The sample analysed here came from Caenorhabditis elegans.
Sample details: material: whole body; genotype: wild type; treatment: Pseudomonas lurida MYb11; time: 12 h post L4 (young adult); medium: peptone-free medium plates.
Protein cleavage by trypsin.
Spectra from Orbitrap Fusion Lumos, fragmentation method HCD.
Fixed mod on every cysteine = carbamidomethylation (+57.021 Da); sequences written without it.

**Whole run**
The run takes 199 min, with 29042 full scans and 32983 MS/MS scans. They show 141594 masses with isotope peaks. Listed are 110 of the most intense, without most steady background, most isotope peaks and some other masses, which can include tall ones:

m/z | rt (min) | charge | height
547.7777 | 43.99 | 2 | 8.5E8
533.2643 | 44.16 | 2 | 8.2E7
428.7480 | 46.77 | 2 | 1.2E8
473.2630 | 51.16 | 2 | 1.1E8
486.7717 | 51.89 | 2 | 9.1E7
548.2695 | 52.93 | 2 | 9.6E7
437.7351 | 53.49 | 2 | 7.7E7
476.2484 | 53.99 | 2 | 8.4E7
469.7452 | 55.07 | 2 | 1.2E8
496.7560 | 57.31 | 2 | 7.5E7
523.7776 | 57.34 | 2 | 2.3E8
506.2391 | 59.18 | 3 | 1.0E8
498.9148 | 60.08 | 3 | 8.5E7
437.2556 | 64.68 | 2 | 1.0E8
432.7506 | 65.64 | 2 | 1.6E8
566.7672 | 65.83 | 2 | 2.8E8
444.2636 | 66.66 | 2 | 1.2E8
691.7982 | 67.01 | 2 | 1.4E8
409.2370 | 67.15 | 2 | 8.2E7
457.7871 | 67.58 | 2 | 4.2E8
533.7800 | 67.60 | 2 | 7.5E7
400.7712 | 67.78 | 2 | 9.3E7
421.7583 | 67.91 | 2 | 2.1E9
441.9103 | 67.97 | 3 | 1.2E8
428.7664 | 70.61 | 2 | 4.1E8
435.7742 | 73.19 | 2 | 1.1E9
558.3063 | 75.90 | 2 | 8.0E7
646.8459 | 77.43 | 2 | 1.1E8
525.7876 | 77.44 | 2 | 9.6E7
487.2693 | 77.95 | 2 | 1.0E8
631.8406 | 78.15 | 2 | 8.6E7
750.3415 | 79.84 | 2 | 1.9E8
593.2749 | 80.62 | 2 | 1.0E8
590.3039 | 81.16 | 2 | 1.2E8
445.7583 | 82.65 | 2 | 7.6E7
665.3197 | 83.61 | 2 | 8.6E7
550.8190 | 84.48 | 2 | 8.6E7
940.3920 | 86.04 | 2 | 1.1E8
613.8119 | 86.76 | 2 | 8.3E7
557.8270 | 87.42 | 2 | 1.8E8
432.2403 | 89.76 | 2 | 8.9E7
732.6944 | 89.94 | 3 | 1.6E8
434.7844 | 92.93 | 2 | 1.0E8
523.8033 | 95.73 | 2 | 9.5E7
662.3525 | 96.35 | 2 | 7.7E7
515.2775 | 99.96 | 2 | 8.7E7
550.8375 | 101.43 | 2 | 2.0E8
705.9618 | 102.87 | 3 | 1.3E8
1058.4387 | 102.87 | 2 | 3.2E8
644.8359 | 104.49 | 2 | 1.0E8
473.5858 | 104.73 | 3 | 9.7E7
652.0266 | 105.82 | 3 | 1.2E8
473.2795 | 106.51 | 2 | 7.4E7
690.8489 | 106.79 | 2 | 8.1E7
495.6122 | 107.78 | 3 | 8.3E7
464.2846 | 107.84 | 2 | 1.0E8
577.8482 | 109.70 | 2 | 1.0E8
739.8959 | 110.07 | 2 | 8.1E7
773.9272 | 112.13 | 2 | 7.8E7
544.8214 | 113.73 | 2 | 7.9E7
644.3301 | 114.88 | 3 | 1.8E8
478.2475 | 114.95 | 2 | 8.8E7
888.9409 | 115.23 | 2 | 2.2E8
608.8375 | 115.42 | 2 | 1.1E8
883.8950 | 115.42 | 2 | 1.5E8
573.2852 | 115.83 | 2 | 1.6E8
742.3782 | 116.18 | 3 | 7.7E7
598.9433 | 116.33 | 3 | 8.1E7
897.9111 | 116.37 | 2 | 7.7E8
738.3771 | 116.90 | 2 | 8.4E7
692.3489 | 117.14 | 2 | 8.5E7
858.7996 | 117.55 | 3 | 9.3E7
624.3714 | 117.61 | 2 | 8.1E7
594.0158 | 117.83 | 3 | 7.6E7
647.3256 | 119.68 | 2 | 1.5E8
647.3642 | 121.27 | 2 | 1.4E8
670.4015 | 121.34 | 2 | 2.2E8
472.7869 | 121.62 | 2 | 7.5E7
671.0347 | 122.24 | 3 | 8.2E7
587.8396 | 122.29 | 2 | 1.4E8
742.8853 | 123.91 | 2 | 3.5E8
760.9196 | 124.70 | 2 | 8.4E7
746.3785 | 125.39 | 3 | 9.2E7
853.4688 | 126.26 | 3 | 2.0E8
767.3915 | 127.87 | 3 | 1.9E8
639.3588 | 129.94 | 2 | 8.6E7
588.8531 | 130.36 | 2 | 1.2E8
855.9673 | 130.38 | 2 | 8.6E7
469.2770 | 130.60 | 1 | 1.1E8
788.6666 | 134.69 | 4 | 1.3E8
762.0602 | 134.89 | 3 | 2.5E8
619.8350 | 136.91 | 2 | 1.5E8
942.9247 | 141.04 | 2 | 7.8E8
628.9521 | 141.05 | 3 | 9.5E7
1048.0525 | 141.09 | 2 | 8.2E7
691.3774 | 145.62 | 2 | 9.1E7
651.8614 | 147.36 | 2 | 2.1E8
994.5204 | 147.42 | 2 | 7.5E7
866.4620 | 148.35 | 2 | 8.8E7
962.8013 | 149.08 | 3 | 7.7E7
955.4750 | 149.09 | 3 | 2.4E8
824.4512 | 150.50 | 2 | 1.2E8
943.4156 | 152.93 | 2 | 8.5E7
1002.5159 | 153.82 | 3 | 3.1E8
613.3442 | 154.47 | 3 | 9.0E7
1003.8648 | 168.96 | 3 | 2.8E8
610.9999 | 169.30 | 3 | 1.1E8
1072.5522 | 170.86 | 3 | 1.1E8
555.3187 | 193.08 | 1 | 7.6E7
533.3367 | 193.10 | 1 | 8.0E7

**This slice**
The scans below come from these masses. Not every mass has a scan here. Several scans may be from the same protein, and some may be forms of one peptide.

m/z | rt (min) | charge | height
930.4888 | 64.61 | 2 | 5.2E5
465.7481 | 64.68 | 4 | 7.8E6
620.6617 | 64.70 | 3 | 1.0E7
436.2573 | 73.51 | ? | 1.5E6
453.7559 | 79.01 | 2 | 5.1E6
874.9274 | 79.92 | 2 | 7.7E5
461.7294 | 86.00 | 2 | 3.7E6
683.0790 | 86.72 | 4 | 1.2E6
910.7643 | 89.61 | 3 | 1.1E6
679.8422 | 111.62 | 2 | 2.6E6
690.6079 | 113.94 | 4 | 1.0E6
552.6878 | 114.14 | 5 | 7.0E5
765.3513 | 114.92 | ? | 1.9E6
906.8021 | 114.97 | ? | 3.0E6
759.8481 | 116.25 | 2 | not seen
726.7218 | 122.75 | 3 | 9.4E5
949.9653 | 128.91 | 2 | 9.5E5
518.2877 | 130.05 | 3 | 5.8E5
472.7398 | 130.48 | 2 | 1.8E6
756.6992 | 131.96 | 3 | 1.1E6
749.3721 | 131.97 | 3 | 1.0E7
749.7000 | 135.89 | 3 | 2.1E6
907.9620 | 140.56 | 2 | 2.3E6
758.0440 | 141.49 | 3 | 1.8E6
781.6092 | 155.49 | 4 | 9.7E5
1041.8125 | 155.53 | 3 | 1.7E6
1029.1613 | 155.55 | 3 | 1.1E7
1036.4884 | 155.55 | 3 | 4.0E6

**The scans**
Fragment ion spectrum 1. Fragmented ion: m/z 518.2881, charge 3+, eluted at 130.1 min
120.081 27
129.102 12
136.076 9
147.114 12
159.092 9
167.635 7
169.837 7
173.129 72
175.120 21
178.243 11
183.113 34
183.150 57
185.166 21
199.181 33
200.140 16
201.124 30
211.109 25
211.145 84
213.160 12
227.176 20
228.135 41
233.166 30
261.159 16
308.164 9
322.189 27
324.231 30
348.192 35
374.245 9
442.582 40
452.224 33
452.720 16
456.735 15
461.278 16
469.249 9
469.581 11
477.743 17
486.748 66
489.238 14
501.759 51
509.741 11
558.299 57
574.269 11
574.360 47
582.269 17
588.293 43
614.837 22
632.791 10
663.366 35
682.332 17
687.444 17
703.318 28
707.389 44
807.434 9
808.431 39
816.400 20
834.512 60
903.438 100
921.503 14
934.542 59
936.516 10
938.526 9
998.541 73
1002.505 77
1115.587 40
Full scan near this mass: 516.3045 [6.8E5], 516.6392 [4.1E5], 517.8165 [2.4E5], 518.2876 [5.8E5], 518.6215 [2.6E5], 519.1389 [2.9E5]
Marked peaks:
  175.120 y1 +R
  322.189 y2 +F
  588.293 y4 +HE
  703.318 y5 +D
  816.400 y6 +L
  903.438 y7 +S
  452.224 y7^2+
  1002.505 y8 +V
  501.759 y8^2+
  1115.587 y9 +I
  558.299 y9^2+
  614.837 y10^2+ +L
  663.366 y11^2+ +P
  442.582 y11^3+
  228.135 b2 +LN
  211.109 b2-17
  308.164 b3-17
  200.140 a2
  324.231 int PLI
  120.081 imm F
Suggested sequence: LNPLIVSLDHEFR
Confidence: 0.99
Source protein: MATH domain-containing protein (pqn-87, G2HK03)

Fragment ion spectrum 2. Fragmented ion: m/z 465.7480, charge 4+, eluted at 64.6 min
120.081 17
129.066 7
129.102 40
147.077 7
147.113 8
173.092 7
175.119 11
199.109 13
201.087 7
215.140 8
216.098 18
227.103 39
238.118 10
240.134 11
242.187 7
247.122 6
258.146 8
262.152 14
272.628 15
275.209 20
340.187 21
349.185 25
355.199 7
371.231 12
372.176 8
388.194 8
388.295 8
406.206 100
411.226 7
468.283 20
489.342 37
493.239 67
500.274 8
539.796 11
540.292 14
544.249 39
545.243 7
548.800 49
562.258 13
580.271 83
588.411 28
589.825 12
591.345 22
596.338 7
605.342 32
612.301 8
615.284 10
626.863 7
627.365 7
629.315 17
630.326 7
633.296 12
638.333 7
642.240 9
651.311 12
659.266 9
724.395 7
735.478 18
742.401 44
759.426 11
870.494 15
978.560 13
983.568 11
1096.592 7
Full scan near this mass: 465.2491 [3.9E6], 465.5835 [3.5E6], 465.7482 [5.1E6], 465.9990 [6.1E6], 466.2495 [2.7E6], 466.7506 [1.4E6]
Marked peaks:
  175.119 y1 +R
  262.152 y2 +S
  349.185 y3 +S
  406.206 y4 +G
  493.239 y5 +S
  247.122 y5^2+
  580.271 y6 +S
  651.311 y7 +A
  411.226 y12^3+
  258.146 b2 +KE
  371.231 b3 +I
  500.274 b4 +E
  629.315 b5 +E
  742.401 b6 +L
  870.494 b7 +K
  1096.592 b9 +PE
  548.800 b9^2+
  605.342 b10^2+ +I
  388.194 y4-18
  238.118 y5-18^2+
  562.258 y6-18
  633.296 y7-18
  240.134 b2-18
  724.395 b6-18
  539.796 b9-18^2+
  540.292 b9-17^2+
  596.338 b10-18^2+
  199.109 int PE-28
  227.103 int PE
  242.187 int LK
  340.187 int PEI
  355.199 int KPE
  372.176 int EIE
  468.283 int ELKP
Suggested sequence: KEIEELKPEIASSGSSR
Confidence: 0.99
Source protein: Small ribosomal subunit protein RACK1 (rack-1, Q21215)

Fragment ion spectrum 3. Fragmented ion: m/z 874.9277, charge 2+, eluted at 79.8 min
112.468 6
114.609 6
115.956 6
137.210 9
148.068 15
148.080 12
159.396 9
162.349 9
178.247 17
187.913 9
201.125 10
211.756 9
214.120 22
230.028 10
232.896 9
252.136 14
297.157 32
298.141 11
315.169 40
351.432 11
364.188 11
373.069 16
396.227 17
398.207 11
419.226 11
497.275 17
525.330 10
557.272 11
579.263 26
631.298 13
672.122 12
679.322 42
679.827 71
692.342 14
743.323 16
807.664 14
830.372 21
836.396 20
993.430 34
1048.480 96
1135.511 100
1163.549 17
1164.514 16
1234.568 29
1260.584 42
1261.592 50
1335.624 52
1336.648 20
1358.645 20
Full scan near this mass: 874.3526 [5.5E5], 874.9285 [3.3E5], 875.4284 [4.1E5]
Marked peaks:
  419.226 y5
  579.263 y6 +C
  692.342 y7 +L
  836.396 y9 +GS
  1048.480 y11 +PD
  1135.511 y12 +S
  1234.568 y13 +V
  1335.624 y14 +T
  214.120 b2 +VN
  315.169 b3 +T
  297.157 b3-18
  298.141 b3-17
  396.227 b4-18
  497.275 b5-18
  201.125 int TV
Suggested sequence: VNTVTVSPDGSLCASGGK
Confidence: 0.99
Source protein: Small ribosomal subunit protein RACK1 (rack-1, Q21215)

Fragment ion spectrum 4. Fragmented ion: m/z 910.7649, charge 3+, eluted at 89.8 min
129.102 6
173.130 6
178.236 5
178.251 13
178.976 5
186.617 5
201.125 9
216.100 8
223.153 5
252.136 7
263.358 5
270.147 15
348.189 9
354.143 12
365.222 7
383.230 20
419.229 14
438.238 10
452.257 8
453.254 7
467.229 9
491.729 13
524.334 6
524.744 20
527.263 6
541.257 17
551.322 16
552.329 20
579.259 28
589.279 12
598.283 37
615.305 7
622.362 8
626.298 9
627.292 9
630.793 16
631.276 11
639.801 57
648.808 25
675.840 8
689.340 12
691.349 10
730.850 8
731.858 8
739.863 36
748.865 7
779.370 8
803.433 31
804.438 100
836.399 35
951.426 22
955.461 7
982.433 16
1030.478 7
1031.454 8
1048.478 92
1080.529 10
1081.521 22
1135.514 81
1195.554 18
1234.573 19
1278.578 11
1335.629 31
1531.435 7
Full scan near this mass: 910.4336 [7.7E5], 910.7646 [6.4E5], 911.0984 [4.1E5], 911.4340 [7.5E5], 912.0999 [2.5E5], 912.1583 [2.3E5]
Relative to scan 3, this peptide measures about 981.43 Da heavier. The peaks in common include scan 3's y5, y6, y9, y11, y12, y13 and y14. Shifted by that mass: scan 3's b2 to 1195.554 (b11 here).
Marked peaks:
  348.189 y4
  419.229 y5 +A
  579.259 y6 +C
  779.370 y8 +SL
  836.399 y9 +G
  951.426 y10 +D
  1048.478 y11 +P
  524.744 y11^2+
  1135.514 y12 +S
  1234.573 y13 +V
  1335.629 y14 +T
  354.143 b3 +TN(deam)H
  467.229 b4 +I
  982.433 b9
  491.729 b9^2+
  1081.521 b10 +V
  541.257 b10^2+
  1195.554 b11 +N
  598.283 b11^2+
  648.808 b12^2+ +T
  748.865 b14^2+ +VT
  129.102 y1-18
  1030.478 y11-18
  1031.454 y11-17
  589.279 b11-18^2+
  1278.578 b12-18
  639.801 b12-18^2+
  689.340 b13-18^2+
  739.863 b14-18^2+
  173.130 int TV-28
  201.125 int TV
  216.100 int NT
Suggested sequence: TN(deam)HIGHTGYVNTVTVSPDGSLCASGGK
Confidence: 0.90
Source protein: Small ribosomal subunit protein RACK1 (rack-1, Q21215)

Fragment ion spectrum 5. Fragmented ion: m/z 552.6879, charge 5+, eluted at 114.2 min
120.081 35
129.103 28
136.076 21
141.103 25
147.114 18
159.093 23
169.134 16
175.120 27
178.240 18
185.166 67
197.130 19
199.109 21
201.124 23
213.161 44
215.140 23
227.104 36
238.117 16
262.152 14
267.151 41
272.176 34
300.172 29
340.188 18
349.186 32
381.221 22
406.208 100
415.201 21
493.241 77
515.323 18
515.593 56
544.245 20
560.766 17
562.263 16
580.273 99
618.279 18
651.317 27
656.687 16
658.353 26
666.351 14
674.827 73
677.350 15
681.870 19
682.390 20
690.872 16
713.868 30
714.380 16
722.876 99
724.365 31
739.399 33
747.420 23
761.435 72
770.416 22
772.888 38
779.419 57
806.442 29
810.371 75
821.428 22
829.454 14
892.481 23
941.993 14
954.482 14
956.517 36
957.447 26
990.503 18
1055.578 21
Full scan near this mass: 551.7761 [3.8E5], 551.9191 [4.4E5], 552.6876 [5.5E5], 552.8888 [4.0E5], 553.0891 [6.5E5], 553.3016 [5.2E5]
Relative to scan 2, the neutral mass is about 899.44 Da heavier. Recurring here: scan 2's y1, y2, y3, y4, y5, y6 and y7.
Marked peaks:
  175.120 y1 +R
  262.152 y2 +S
  349.186 y3 +S
  406.208 y4 +G
  493.241 y5 +S
  580.273 y6 +S
  651.317 y7 +A
  990.503 y10 +PEI
  300.172 b2 +IW
  415.201 b3 +D
  821.428 b13^2+
  238.117 y5-18^2+
  562.263 y6-18
  272.176 a2
  340.188 int PEI
  544.245 int WDLE
  159.093 imm W
Suggested sequence: IWDLEDKKEIEELKPEIASSGSSR
Confidence: 0.90
Source protein: Small ribosomal subunit protein RACK1 (rack-1, Q21215)

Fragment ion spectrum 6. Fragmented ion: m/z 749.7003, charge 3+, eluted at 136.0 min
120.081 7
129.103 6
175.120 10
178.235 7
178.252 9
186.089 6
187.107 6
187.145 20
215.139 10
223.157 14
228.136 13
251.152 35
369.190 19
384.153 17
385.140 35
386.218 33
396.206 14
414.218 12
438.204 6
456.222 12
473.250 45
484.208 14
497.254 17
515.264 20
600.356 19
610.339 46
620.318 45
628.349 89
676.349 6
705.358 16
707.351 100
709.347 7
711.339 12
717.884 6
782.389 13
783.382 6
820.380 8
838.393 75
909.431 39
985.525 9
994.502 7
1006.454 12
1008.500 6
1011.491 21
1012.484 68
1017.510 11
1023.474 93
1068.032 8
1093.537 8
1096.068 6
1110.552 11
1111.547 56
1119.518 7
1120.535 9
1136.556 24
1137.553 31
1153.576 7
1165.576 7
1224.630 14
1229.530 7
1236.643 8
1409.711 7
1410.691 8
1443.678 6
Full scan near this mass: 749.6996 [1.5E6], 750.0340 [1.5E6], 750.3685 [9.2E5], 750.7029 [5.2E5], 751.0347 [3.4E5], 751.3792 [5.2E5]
Marked peaks:
  175.120 y1 +R
  386.218 y3 +PN
  473.250 y4 +S
  620.318 y5 +F
  707.351 y6 +S
  838.393 y7 +M
  909.431 y8 +A
  1023.474 y9 +N
  1136.556 y10 +I
  251.152 b2 +HL
  414.218 b3 +Y
  515.264 b4 +T
  628.349 b5 +L
  1012.484 b9
  1111.547 b10 +V
  1224.630 b11 +I
  1409.711 b13 +NA
  705.358 b13^2+
  369.190 y3-17
  456.222 y4-17
  820.380 y7-18
  1006.454 y9-17
  396.206 b3-18
  497.254 b4-18
  610.339 b5-18
  1093.537 b10-18
  223.157 a2
  600.356 a5
  186.089 int NA
  187.145 int TL-28
  215.139 int TL
  228.136 int IN
  385.140 int PGN(deam)D
  484.208 int PGN(deam)DV
  120.081 imm F
  1137.553 y10 M+1
Suggested sequence: HLYTLPGN(deam)DVINAMSFSPNR
Confidence: 0.90
Source protein: Small ribosomal subunit protein RACK1 (rack-1, Q21215)

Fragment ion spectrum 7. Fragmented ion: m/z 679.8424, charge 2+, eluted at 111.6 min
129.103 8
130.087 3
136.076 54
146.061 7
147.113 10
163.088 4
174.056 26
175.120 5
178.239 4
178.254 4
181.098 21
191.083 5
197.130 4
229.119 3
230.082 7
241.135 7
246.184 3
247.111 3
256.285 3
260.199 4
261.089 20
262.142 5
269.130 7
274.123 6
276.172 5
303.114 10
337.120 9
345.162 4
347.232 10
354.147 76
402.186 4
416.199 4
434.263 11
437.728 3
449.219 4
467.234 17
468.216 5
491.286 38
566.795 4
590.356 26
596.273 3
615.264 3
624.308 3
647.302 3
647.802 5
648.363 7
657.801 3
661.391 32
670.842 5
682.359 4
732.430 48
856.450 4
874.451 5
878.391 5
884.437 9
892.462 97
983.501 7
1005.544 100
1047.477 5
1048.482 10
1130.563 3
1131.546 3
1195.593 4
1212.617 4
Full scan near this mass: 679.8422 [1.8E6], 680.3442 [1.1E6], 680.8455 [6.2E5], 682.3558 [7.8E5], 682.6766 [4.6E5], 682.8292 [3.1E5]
Marked peaks:
  147.113 y1 +K
  260.199 y2 +I
  347.232 y3 +S
  434.263 y4 +S
  491.286 y5 +G
  590.356 y6 +V
  661.391 y7 +A
  732.430 y8 +A
  892.462 y9 +C
  1005.544 y10 +L
  354.147 b2 +YW(kyn)
  467.234 b3 +L
  129.103 y1-18
  130.087 y1-17
  874.451 y9-18
  437.728 y9-18^2+
  449.219 b3-18
  670.842 precursor-18^2+
  274.123 int LC
  303.114 int CAA
  345.162 int LCA
  402.186 int CAAV
  416.199 int LCAA
  136.076 imm Y
Suggested sequence: YW(kyn)LCAAVGSSIK
Confidence: 0.85
Source protein: Small ribosomal subunit protein RACK1 (rack-1, Q21215)

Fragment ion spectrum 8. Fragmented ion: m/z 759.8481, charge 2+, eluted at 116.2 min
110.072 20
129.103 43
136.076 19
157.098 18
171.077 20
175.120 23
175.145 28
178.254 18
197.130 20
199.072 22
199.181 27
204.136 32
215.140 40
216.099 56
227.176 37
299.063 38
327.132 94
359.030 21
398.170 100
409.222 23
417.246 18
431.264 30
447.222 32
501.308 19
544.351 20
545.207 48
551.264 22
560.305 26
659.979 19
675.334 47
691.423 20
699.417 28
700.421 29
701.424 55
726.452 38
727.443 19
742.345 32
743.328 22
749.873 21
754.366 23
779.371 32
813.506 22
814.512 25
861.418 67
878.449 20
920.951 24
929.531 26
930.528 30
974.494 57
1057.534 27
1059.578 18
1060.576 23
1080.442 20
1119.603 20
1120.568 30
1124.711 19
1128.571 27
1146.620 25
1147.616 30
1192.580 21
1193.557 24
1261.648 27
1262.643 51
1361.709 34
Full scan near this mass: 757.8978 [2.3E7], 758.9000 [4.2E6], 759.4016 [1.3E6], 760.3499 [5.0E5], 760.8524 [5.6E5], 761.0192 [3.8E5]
Marked peaks:
  204.136 y2 +GK
  447.222 y4 +NE
  560.305 y5 +L
  675.334 y6 +D
  861.418 y7 +W
  974.494 y8 +L
  1192.580 y10 +AM(ox)
  199.072 b2 +(+26)-DG
  327.132 b3 +Q
  398.170 b4 +A
  545.207 b5 +M(ox)
  129.103 y1-18
  1057.534 y9-64
  1128.571 y10-64
  171.077 a2
Suggested sequence: (+26)-DGQAM(ox)LWDLNEGK
Confidence: 0.90
Source protein: Small ribosomal subunit protein RACK1 (rack-1, Q21215)

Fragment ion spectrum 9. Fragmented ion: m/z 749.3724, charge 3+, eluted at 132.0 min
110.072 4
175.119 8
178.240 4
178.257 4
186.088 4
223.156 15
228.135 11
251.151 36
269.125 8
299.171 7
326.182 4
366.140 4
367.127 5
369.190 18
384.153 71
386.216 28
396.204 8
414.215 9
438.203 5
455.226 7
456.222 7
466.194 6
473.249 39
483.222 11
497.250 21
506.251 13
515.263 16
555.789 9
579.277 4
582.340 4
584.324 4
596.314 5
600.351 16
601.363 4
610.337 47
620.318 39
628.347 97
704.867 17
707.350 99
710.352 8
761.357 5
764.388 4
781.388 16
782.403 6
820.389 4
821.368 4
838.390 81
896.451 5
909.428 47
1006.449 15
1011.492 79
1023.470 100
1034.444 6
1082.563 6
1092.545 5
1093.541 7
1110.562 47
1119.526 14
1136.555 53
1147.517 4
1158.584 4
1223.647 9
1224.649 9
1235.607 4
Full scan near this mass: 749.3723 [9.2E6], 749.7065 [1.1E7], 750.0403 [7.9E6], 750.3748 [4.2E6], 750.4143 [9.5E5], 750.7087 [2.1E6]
Relative to scan 6, this peptide measures about 0.98 Da lighter. Recurring here: that scan's y3, y4, y5, y6, y7, y8, y9 and y10. Shifted by that mass, divided by the ion's charge: that scan's b9 to 1011.492, b10 to 1110.562, b11 to 1223.647, b13^2+ to 704.867.
Marked peaks:
  175.119 y1 +R
  386.216 y3 +PN
  473.249 y4 +S
  620.318 y5 +F
  707.350 y6 +S
  838.390 y7 +M
  909.428 y8 +A
  1023.470 y9 +N
  1136.555 y10 +I
  761.357 y14^2+
  251.151 b2 +HL
  414.215 b3 +Y
  515.263 b4 +T
  628.347 b5 +L
  1011.492 b9
  506.251 b9^2+
  1110.562 b10 +V
  555.789 b10^2+
  1223.647 b11 +I
  704.867 b13^2+ +NA
  369.190 y3-17
  456.222 y4-17
  821.368 y7-17
  1006.449 y9-17
  1119.526 y10-17
  396.204 b3-18
  497.250 b4-18
  610.337 b5-18
  1092.545 b10-18
  1093.541 b10-17
  223.156 a2
  600.351 a5
  1082.563 a10
  186.088 int NA
  228.135 int IN
  269.125 int PGN
  299.171 int INA
  384.153 int PGND
  483.222 int PGNDV
  110.072 imm H
  1224.649 b11 M+1
Suggested sequence: HLYTLPGNDVINAMSFSPNR
Confidence: 0.99
Source protein: Small ribosomal subunit protein RACK1 (rack-1, Q21215)

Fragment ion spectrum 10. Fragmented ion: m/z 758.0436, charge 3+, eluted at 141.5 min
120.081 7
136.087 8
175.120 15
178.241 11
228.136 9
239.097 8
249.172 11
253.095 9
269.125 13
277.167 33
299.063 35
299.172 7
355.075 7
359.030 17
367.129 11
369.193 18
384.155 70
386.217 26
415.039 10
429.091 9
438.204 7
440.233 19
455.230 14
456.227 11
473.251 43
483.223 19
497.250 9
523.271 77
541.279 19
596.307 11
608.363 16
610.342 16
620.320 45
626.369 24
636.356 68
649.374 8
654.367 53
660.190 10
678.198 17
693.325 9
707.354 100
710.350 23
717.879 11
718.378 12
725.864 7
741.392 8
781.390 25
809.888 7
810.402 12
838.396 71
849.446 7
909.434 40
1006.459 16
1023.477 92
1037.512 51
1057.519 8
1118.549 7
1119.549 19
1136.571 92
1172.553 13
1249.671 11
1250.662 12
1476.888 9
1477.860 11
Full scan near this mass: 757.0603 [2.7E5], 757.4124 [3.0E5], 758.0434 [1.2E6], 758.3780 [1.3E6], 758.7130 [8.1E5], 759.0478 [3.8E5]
Compared with scan 9, this peptide measures about 26.01 Da heavier. Shared peaks include scan 9's y1, y3, y4, y5, y6, y7, y8 and y9. Moved by the same mass: scan 9's b2 to 277.167, b3 to 440.233, b4 to 541.279, b5 to 654.367, b9 to 1037.512.
Marked peaks:
  175.120 y1 +R
  386.217 y3 +PN
  473.251 y4 +S
  620.320 y5 +F
  707.354 y6 +S
  838.396 y7 +M
  909.434 y8 +A
  1023.477 y9 +N
  809.888 y15^2+
  277.167 b2 +(+26)-HL
  440.233 b3 +Y
  541.279 b4 +T
  654.367 b5 +L
  1037.512 b9
  1249.671 b11 +VI
  717.879 b13^2+ +NA
  369.193 y3-17
  456.227 y4-17
  1006.459 y9-17
  1118.549 y10-18
  523.271 b4-18
  636.356 b5-18
  1119.549 b10-17
  136.087 a1
  249.172 a2
  626.369 a5
  1136.571 precursor^2+
  228.136 int IN
  269.125 int PGN
  299.172 int INA
  384.155 int PGND
  483.223 int PGNDV
  596.307 int PGNDVI
  120.081 imm F
  718.378 b13^2+ M+1
Suggested sequence: (+26)-HLYTLPGNDVINAMSFSPNR
Confidence: 0.80
Source protein: Small ribosomal subunit protein RACK1 (rack-1, Q21215), if the peptide is right

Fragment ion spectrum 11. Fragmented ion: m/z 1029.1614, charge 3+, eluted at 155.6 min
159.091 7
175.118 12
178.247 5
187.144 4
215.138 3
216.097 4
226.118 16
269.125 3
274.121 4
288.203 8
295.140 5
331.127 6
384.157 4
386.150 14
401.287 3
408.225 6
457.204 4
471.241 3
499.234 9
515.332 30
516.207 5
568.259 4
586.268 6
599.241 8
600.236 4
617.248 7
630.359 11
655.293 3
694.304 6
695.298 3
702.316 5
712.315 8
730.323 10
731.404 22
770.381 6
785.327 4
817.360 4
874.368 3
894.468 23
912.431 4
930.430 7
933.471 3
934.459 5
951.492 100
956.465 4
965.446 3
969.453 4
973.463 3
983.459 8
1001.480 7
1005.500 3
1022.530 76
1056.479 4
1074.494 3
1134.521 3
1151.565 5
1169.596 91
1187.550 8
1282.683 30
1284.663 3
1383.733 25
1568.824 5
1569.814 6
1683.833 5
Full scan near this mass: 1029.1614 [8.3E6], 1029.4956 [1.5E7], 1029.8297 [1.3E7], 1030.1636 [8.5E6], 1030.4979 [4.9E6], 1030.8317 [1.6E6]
Marked peaks:
  175.118 y1 +R
  288.203 y2 +I
  401.287 y3 +I
  515.332 y4 +N
  630.359 y5 +D
  731.404 y6 +T
  894.468 y7 +Y
  951.492 y8 +G
  1022.530 y9 +A
  1169.596 y10 +F
  1282.683 y11 +L
  1383.733 y12 +T
  1568.824 y14 +GQ
  1683.833 y15 +D
  457.204 b5
  730.323 b7 +CI
  817.360 b8 +S
  930.430 b9 +L
  1001.480 b10 +A
  1187.550 b11 +W
  933.471 y8-18
  934.459 y8-17
  1005.500 y9-17
  712.315 b7-18
  912.431 b9-18
  983.459 b10-18
  187.144 int TL-28
  215.138 int TL
  216.097 int SQ
  226.118 int PQ
  274.121 int CI
  331.127 int SQD
  386.150 int PQC
  499.234 int PQCI
  586.268 int PQCIS
  159.091 imm W
  1569.814 y14 M+1
Suggested sequence: GSSPQCISLAWSQDGQTLFAGYTDNIIR
Confidence: 0.99
Source protein: Small ribosomal subunit protein RACK1 (rack-1, Q21215)

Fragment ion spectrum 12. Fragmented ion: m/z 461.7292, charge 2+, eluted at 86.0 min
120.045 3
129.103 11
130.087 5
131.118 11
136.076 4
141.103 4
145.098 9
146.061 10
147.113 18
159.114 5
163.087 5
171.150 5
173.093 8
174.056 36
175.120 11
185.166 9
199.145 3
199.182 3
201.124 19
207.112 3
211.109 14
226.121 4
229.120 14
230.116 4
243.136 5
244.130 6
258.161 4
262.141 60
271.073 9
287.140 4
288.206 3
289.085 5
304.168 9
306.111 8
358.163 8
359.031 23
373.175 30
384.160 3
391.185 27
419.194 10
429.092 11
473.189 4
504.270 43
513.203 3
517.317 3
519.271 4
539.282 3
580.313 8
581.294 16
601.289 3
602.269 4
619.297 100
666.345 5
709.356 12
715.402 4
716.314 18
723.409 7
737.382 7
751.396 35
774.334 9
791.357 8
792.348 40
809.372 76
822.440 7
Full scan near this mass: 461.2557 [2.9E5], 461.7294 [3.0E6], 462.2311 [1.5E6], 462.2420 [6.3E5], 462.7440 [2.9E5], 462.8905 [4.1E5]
Marked peaks:
  147.113 y1 +K
  262.141 y2 +D
  391.185 y3 +E
  504.270 y4 +L
  619.297 y5 +D
  809.372 y6 +W(kyn)
  304.168 b2 +IW(kyn)
  419.194 b3 +D
  129.103 y1-18
  130.087 y1-17
  244.130 y2-18
  373.175 y3-18
  601.289 y5-18
  602.269 y5-17
  791.357 y6-18
  792.348 y6-17
  201.124 int DL-28
  229.120 int DL
  243.136 int LE
  306.111 int W(kyn)D
  358.163 int DLE
  473.189 int DLED
Suggested sequence: IW(kyn)DLEDK
Confidence: 0.90
Source protein: Small ribosomal subunit protein RACK1 (rack-1, Q21215)

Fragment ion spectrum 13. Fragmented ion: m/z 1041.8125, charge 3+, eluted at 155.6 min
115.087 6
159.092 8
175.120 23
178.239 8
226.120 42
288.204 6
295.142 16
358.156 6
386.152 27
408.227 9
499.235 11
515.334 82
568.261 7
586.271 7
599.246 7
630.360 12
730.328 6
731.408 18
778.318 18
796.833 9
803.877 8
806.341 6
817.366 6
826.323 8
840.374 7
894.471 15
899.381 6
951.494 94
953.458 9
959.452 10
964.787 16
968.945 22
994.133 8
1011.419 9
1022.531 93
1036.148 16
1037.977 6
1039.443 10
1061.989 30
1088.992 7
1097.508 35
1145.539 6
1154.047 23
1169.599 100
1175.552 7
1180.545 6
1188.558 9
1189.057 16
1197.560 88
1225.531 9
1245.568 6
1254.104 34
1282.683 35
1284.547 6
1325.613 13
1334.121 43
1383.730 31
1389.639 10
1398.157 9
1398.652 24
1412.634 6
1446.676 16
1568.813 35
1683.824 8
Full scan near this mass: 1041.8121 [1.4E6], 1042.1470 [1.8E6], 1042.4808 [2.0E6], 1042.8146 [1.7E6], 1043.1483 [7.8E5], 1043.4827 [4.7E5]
Against scan 11, this peptide measures about 37.95 Da heavier. Shared peaks include scan 11's y6, y7, y8, y9, y10, y11, y12 and y14.
Marked peaks:
  175.120 y1 +R
  288.204 y2 +I
  515.334 y4 +NI
  630.360 y5 +D
  731.408 y6 +T
  894.471 y7 +Y
  951.494 y8 +G
  1022.531 y9 +A
  1169.599 y10 +F
  1282.683 y11 +L
  1383.730 y12 +T
  1568.813 y14 +GQ
  968.945 y17^2+ +SQD(k)
  1061.989 y18^2+ +W
  1097.508 y19^2+ +A
  1154.047 y20^2+ +L
  1197.560 y21^2+ +S
  1254.104 y22^2+ +I
  1334.121 y23^2+ +C
  1398.157 y24^2+ +Q
  1446.676 y25^2+ +P
  964.787 y25^3+
  730.328 b7
  1088.992 y19-17^2+
  1145.539 y20-17^2+
  1188.558 y21-18^2+
  1189.057 y21-17^2+
  1325.613 y23-17^2+
  1389.639 y24-17^2+
  1036.148 precursor-17^3+
  226.120 int PQ
  386.152 int PQC
  499.235 int PQCI
  586.271 int PQCIS
  159.092 imm W
  1398.652 y24^2+ M+1
Suggested sequence: GSSPQCISLAWSQDGQTLFAGYTDNIIR and a potassium ion in place of a proton (+37.956 Da), position not fixed by the fragments
Confidence: 0.90
Source protein: Small ribosomal subunit protein RACK1 (rack-1, Q21215)

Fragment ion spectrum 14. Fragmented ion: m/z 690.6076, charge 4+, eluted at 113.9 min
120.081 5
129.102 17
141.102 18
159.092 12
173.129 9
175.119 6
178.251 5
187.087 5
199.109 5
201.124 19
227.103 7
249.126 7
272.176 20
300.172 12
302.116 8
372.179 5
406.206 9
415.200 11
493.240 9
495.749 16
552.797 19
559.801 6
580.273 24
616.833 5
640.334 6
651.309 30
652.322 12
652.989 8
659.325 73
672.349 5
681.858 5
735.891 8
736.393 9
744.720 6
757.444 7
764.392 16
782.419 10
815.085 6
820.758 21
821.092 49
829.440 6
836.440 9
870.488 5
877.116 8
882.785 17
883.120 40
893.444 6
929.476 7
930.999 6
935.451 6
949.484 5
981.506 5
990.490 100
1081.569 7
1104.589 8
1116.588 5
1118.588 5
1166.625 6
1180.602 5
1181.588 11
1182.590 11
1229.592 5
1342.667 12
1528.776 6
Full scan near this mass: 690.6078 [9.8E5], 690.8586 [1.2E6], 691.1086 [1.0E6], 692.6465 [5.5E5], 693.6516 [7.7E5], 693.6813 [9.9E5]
The same neutral mass as scan 5, at another charge and at about the same time. Shared peaks include scan 5's b2, b3, y1, y4, y5, y6, y7 and y10.
Marked peaks:
  175.119 y1 +R
  406.206 y4 +GSS
  493.240 y5 +S
  580.273 y6 +S
  651.309 y7 +A
  764.392 y8 +I
  893.444 y9 +E
  990.490 y10 +P
  495.749 y10^2+
  1118.588 y11 +K
  559.801 y11^2+
  1116.588 y20^2+
  744.720 y20^3+
  782.419 y21^3+ +L
  820.758 y22^3+ +D
  882.785 y23^3+ +W
  300.172 b2 +IW
  415.200 b3 +D
  1528.776 b12
  672.349 y13-17^2+
  1081.569 b18-18^2+
  272.176 a2
  199.109 int PE-28
  227.103 int PE
  302.116 int WD
  372.179 int EIE
  159.092 imm W
  821.092 y22^3+ M+1
  883.120 y23^3+ M+1
Suggested sequence: IWDLEDKKEIEELKPEIASSGSSR
Confidence: 0.99
Source protein: Small ribosomal subunit protein RACK1 (rack-1, Q21215)

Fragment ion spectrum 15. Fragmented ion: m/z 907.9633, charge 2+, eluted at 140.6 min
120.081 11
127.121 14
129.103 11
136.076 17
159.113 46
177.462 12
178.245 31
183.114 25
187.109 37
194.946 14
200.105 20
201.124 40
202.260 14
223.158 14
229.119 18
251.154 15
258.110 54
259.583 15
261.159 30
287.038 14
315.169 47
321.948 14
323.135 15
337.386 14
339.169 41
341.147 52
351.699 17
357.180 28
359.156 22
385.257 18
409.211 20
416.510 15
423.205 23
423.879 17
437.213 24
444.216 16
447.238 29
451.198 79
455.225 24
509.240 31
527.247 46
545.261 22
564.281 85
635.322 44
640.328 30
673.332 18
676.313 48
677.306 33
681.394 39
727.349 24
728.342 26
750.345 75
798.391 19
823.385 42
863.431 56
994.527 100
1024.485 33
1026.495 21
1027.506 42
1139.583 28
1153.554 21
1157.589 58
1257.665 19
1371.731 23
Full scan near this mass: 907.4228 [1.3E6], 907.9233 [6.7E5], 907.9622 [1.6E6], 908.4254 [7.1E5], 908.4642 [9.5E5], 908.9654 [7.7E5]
Marked peaks: nothing assigned
Suggested sequence: not identified

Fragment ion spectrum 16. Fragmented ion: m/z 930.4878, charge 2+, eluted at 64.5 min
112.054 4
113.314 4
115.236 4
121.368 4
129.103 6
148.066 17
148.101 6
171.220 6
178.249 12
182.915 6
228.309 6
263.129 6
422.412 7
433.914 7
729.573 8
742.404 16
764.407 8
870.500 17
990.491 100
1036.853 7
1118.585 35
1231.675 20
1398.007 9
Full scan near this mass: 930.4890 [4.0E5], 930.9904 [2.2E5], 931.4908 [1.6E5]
Marked peaks:
  990.491 y10
  1118.585 y11 +K
  1231.675 y12 +L
  742.404 b6
  870.500 b7 +K
Suggested sequence: KEIEELKPEIASSGSSR
Confidence: 0.60
Source protein: Small ribosomal subunit protein RACK1 (rack-1, Q21215), if the peptide is right

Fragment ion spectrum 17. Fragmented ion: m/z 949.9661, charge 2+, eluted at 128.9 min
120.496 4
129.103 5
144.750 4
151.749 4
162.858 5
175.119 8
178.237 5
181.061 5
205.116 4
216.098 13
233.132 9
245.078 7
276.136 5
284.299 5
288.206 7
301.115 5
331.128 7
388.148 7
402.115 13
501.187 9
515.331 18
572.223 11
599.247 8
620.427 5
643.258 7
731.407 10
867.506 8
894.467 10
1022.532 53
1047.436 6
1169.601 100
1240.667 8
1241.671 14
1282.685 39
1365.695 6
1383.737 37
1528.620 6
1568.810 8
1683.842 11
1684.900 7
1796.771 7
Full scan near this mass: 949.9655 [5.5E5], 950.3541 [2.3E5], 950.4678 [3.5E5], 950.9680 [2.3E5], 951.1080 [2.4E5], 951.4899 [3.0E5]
Relative to scan 11, this peptide measures about 1186.54 Da lighter. Shared peaks include scan 11's y6, y7, y9, y10, y11, y12, y14 and y15.
Marked peaks:
  175.119 y1 +R
  288.206 y2 +I
  515.331 y4 +NI
  731.407 y6 +TD
  894.467 y7 +Y
  1022.532 y9 +AG
  1169.601 y10 +F
  1282.685 y11 +L
  1383.737 y12 +T
  1568.810 y14 +GQ
  1683.842 y15 +D
  216.098 b2 +SQ
  331.128 b3 +D
  388.148 b4 +G
  599.247 b6-18
  276.136 int FAG
  301.115 int QDG
Suggested sequence: SQDGQTLFAGYTDNIIR
Confidence: 0.99
Source protein: Small ribosomal subunit protein RACK1 (rack-1, Q21215)

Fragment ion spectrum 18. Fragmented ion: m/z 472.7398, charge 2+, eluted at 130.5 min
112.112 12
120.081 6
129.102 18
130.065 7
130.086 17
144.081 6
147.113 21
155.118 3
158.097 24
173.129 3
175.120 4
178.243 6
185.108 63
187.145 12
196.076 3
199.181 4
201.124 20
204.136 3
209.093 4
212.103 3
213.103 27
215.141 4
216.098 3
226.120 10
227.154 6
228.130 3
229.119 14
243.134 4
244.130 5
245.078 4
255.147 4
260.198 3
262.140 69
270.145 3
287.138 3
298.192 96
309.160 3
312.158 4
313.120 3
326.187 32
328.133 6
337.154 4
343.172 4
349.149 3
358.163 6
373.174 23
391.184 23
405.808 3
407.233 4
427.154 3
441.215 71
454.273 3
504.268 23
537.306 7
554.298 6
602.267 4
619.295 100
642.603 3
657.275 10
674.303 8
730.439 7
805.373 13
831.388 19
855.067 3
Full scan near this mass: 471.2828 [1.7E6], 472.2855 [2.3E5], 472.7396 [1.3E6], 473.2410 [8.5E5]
Against scan 12, this peptide measures about 22.02 Da heavier. The peaks in common include scan 12's y1, y2, y3, y4 and y5. Moved by the same mass: scan 12's b2 to 326.187, b3 to 441.215.
Marked peaks:
  147.113 y1 +K
  262.140 y2 +D
  391.184 y3 +E
  504.268 y4 +L
  619.295 y5 +D
  805.373 y6 +W
  326.187 b2 +(+26)-IW
  441.215 b3 +D
  554.298 b4 +L
  129.102 y1-18
  130.086 y1-17
  244.130 y2-18
  373.174 y3-18
  602.267 y5-17
  112.112 a1
  298.192 a2
  201.124 int DL-28
  215.141 int LE-28
  229.119 int DL
  243.134 int LE
  245.078 int ED
  358.163 int DLE
Suggested sequence: (+26)-IWDLEDK
Confidence: 0.90
Source protein: Small ribosomal subunit protein RACK1 (rack-1, Q21215)

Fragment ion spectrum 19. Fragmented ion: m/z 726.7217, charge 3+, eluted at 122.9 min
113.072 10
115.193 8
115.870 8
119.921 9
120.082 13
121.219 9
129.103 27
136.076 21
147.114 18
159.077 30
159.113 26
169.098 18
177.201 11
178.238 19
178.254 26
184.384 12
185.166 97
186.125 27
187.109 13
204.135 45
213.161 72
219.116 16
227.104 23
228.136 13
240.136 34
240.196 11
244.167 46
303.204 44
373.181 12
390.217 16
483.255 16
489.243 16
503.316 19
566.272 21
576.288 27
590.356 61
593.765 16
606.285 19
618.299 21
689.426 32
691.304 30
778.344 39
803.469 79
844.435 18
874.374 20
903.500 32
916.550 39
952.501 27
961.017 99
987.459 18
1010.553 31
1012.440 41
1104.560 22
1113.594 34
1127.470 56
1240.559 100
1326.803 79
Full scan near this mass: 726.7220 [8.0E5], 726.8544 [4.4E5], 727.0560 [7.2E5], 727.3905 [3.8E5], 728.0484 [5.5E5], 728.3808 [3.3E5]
Marked peaks:
  147.114 y1 +K
  204.135 y2 +G
  303.204 y3 +V
  503.316 y5 +SI
  590.356 y6 +S
  689.426 y7 +V
  803.469 y8 +N
  916.550 y9 +I
  1326.803 y13
  903.500 y17^2+
  961.017 y18^2+ +D
  1010.553 y19^2+ +V
  159.077 b2 +AS
  129.103 y1-18
  186.125 y2-18
  187.109 y2-17
  952.501 y18-17^2+
  240.136 b3-18
  566.272 b11-18^2+
  185.166 int IV-28
  213.161 int IV
  228.136 int IN
Suggested sequence: ASVDNNNHPLSIINVSSIVGK
Confidence: 0.99
Source protein: (3R)-3-hydroxyacyl-CoA dehydrogenase (dhs-25, Q19246)

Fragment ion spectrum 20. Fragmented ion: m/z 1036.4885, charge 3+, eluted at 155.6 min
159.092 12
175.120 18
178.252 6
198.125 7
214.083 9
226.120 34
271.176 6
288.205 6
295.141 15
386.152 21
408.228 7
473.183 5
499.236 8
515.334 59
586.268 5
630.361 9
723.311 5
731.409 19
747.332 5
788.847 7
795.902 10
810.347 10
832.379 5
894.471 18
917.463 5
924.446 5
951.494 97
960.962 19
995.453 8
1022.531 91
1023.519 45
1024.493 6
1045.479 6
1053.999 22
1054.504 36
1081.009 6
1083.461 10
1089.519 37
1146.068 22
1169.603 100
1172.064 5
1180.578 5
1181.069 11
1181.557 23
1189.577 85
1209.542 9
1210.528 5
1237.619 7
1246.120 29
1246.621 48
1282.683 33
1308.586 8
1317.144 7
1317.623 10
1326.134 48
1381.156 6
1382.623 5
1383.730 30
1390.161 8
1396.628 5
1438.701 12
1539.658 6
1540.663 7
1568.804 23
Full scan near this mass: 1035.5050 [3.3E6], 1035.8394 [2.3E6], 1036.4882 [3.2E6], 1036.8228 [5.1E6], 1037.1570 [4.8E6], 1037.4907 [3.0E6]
Relative to scan 11, the neutral mass is about 21.98 Da heavier. Shared peaks include scan 11's y6, y7, y8, y9, y10, y11, y12 and y14.
Marked peaks:
  175.120 y1 +R
  288.205 y2 +I
  515.334 y4 +NI
  630.361 y5 +D
  731.409 y6 +T
  894.471 y7 +Y
  951.494 y8 +G
  1022.531 y9 +A
  1169.603 y10 +F
  1282.683 y11 +L
  1383.730 y12 +T
  1568.804 y14 +GQ
  960.962 y17^2+ +SQD(na)
  1053.999 y18^2+ +W
  1089.519 y19^2+ +A
  1146.068 y20^2+ +L
  1189.577 y21^2+ +S
  1246.120 y22^2+ +I
  1326.134 y23^2+ +C
  1390.161 y24^2+ +Q
  1438.701 y25^2+ +P
  1539.658 b14
  271.176 y2-17
  1045.479 y18-17^2+
  1081.009 y19-17^2+
  1180.578 y21-18^2+
  1181.069 y21-17^2+
  1237.619 y22-17^2+
  1317.144 y23-18^2+
  1317.623 y23-17^2+
  1381.156 y24-18^2+
  214.083 b3-18
  198.125 int PQ-28
  226.120 int PQ
  386.152 int PQC
  473.183 int SPQC
  499.236 int PQCI
  586.268 int PQCIS
  159.092 imm W
  1054.504 y18^2+ M+1
  1246.621 y22^2+ M+1
  1540.663 b14 M+1
Suggested sequence: GSSPQCISLAWSQDGQTLFAGYTDNIIR and a sodium ion in place of a proton (+21.982 Da), position not fixed by the fragments
Confidence: 0.90
Source protein: Small ribosomal subunit protein RACK1 (rack-1, Q21215)

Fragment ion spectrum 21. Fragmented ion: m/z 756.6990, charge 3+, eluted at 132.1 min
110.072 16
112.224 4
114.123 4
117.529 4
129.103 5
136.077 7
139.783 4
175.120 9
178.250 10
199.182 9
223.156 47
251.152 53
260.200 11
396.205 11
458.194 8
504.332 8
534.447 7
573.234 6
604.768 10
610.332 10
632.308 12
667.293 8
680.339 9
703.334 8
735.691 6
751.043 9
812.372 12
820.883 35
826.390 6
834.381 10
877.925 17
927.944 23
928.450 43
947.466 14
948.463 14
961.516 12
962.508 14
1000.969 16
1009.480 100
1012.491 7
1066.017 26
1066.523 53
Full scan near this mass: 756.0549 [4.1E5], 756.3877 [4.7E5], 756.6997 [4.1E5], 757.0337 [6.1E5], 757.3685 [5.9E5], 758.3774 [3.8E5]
Marked peaks:
  175.120 y1 +R
  632.308 y6
  703.334 y7 +A
  834.381 y8 +M
  947.466 y9 +L
  604.768 b11^2+
  948.463 y9 M+1
Suggested sequence: KQCGFDSVTNAILMAGGEVDR
Confidence: 0.80

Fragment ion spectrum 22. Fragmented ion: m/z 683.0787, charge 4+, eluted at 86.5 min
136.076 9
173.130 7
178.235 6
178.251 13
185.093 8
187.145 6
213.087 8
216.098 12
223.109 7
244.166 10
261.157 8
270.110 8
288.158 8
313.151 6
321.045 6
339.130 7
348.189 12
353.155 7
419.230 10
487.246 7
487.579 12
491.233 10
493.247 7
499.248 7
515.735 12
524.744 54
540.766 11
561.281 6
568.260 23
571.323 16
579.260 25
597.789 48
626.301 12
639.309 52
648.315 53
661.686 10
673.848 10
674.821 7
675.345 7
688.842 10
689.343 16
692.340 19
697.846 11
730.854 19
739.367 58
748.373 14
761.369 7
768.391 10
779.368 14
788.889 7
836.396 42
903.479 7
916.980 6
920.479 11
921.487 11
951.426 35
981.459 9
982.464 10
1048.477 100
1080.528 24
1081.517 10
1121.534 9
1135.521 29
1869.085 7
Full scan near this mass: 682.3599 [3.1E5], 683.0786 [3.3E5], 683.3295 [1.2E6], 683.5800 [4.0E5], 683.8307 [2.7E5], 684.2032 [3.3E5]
Against scan 4, the neutral mass is about 0.99 Da lighter. Recurring here: scan 4's y5, y6, y8, y9, y10, y11, y11^2+ and y12. Shifted by that mass, divided by the ion's charge: scan 4's b3 to 353.155, b9 to 981.459, b9^2+ to 491.233, b10 to 1080.528, b10^2+ to 540.766.
Marked peaks:
  261.157 y3 +GGK
  348.189 y4 +S
  419.230 y5 +A
  579.260 y6 +C
  692.340 y7 +L
  779.368 y8 +S
  836.396 y9 +G
  951.426 y10 +D
  1048.477 y11 +P
  524.744 y11^2+
  1135.521 y12 +S
  568.260 y12^2+
  216.098 b2 +TN
  353.155 b3 +H
  761.369 b7
  981.459 b9 +GY
  491.233 b9^2+
  1080.528 b10 +V
  540.766 b10^2+
  597.789 b11^2+ +N
  648.315 b12^2+ +T
  697.846 b13^2+ +V
  748.373 b14^2+ +T
  499.248 b14^3+
  561.281 b16^3+ +VS
  515.735 y11-18^2+
  639.309 b12-18^2+
  688.842 b13-18^2+
  689.343 b13-17^2+
  739.367 b14-18^2+
  788.889 b15-18^2+
  185.093 int SP
  213.087 int PD
  270.110 int PDG
  288.158 int TVS
  136.076 imm Y
  982.464 b9 M+1
Suggested sequence: TNHIGHTGYVNTVTVSPDGSLCASGGK
Confidence: 0.99
Source protein: Small ribosomal subunit protein RACK1 (rack-1, Q21215)

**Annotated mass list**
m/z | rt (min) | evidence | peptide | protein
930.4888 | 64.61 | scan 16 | KEIEELKPEIASSGSSR (uncertain) | rack-1, if the peptide is right
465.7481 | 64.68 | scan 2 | KEIEELKPEIASSGSSR | rack-1
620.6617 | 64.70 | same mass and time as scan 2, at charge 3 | KEIEELKPEIASSGSSR | rack-1
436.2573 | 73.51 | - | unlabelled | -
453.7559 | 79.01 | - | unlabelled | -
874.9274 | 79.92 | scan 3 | VNTVTVSPDGSLCASGGK | rack-1
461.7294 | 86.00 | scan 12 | IW(kyn)DLEDK | rack-1
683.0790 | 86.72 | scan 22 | TNHIGHTGYVNTVTVSPDGSLCASGGK | rack-1
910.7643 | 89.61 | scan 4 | TN(deam)HIGHTGYVNTVTVSPDGSLCASGGK | rack-1
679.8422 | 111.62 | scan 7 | YW(kyn)LCAAVGSSIK | rack-1
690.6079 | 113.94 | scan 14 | IWDLEDKKEIEELKPEIASSGSSR | rack-1
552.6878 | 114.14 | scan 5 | IWDLEDKKEIEELKPEIASSGSSR | rack-1
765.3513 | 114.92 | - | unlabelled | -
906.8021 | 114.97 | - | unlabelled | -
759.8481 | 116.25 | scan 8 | (+26)-DGQAM(ox)LWDLNEGK | rack-1
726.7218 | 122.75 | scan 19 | ASVDNNNHPLSIINVSSIVGK | dhs-25
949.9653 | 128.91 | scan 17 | SQDGQTLFAGYTDNIIR | rack-1
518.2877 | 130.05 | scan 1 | LNPLIVSLDHEFR | pqn-87
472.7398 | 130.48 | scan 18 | (+26)-IWDLEDK | rack-1
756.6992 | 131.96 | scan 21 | KQCGFDSVTNAILMAGGEVDR (uncertain) | -
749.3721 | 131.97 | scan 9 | HLYTLPGNDVINAMSFSPNR | rack-1
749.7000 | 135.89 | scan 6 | HLYTLPGN(deam)DVINAMSFSPNR | rack-1
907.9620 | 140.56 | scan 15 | unlabelled | -
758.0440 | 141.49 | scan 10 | (+26)-HLYTLPGNDVINAMSFSPNR (uncertain) | rack-1, if the peptide is right
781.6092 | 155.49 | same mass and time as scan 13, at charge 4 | GSSPQCISLAWSQDGQTLFAGYTDNIIR + a potassium ion in place of a proton (+37.956 Da) (site open) | rack-1
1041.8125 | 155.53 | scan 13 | GSSPQCISLAWSQDGQTLFAGYTDNIIR, carrying a potassium ion in place of a proton (+37.956 Da) at an undetermined site | rack-1
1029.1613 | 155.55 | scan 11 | GSSPQCISLAWSQDGQTLFAGYTDNIIR | rack-1
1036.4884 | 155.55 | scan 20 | GSSPQCISLAWSQDGQTLFAGYTDNIIR + a sodium ion in place of a proton (+21.982 Da) (site open) | rack-1

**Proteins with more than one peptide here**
- Scans 2, 3, 4, 5, 6, 7, 8, 9, 11, 12, 13, 14, 17, 18, 20 and 22: 10 peptides of Small ribosomal subunit protein RACK1 (rack-1, Q21215). These scans cover residues 192-315 of its 325 residues. Scans 10 and 16 may belong here too.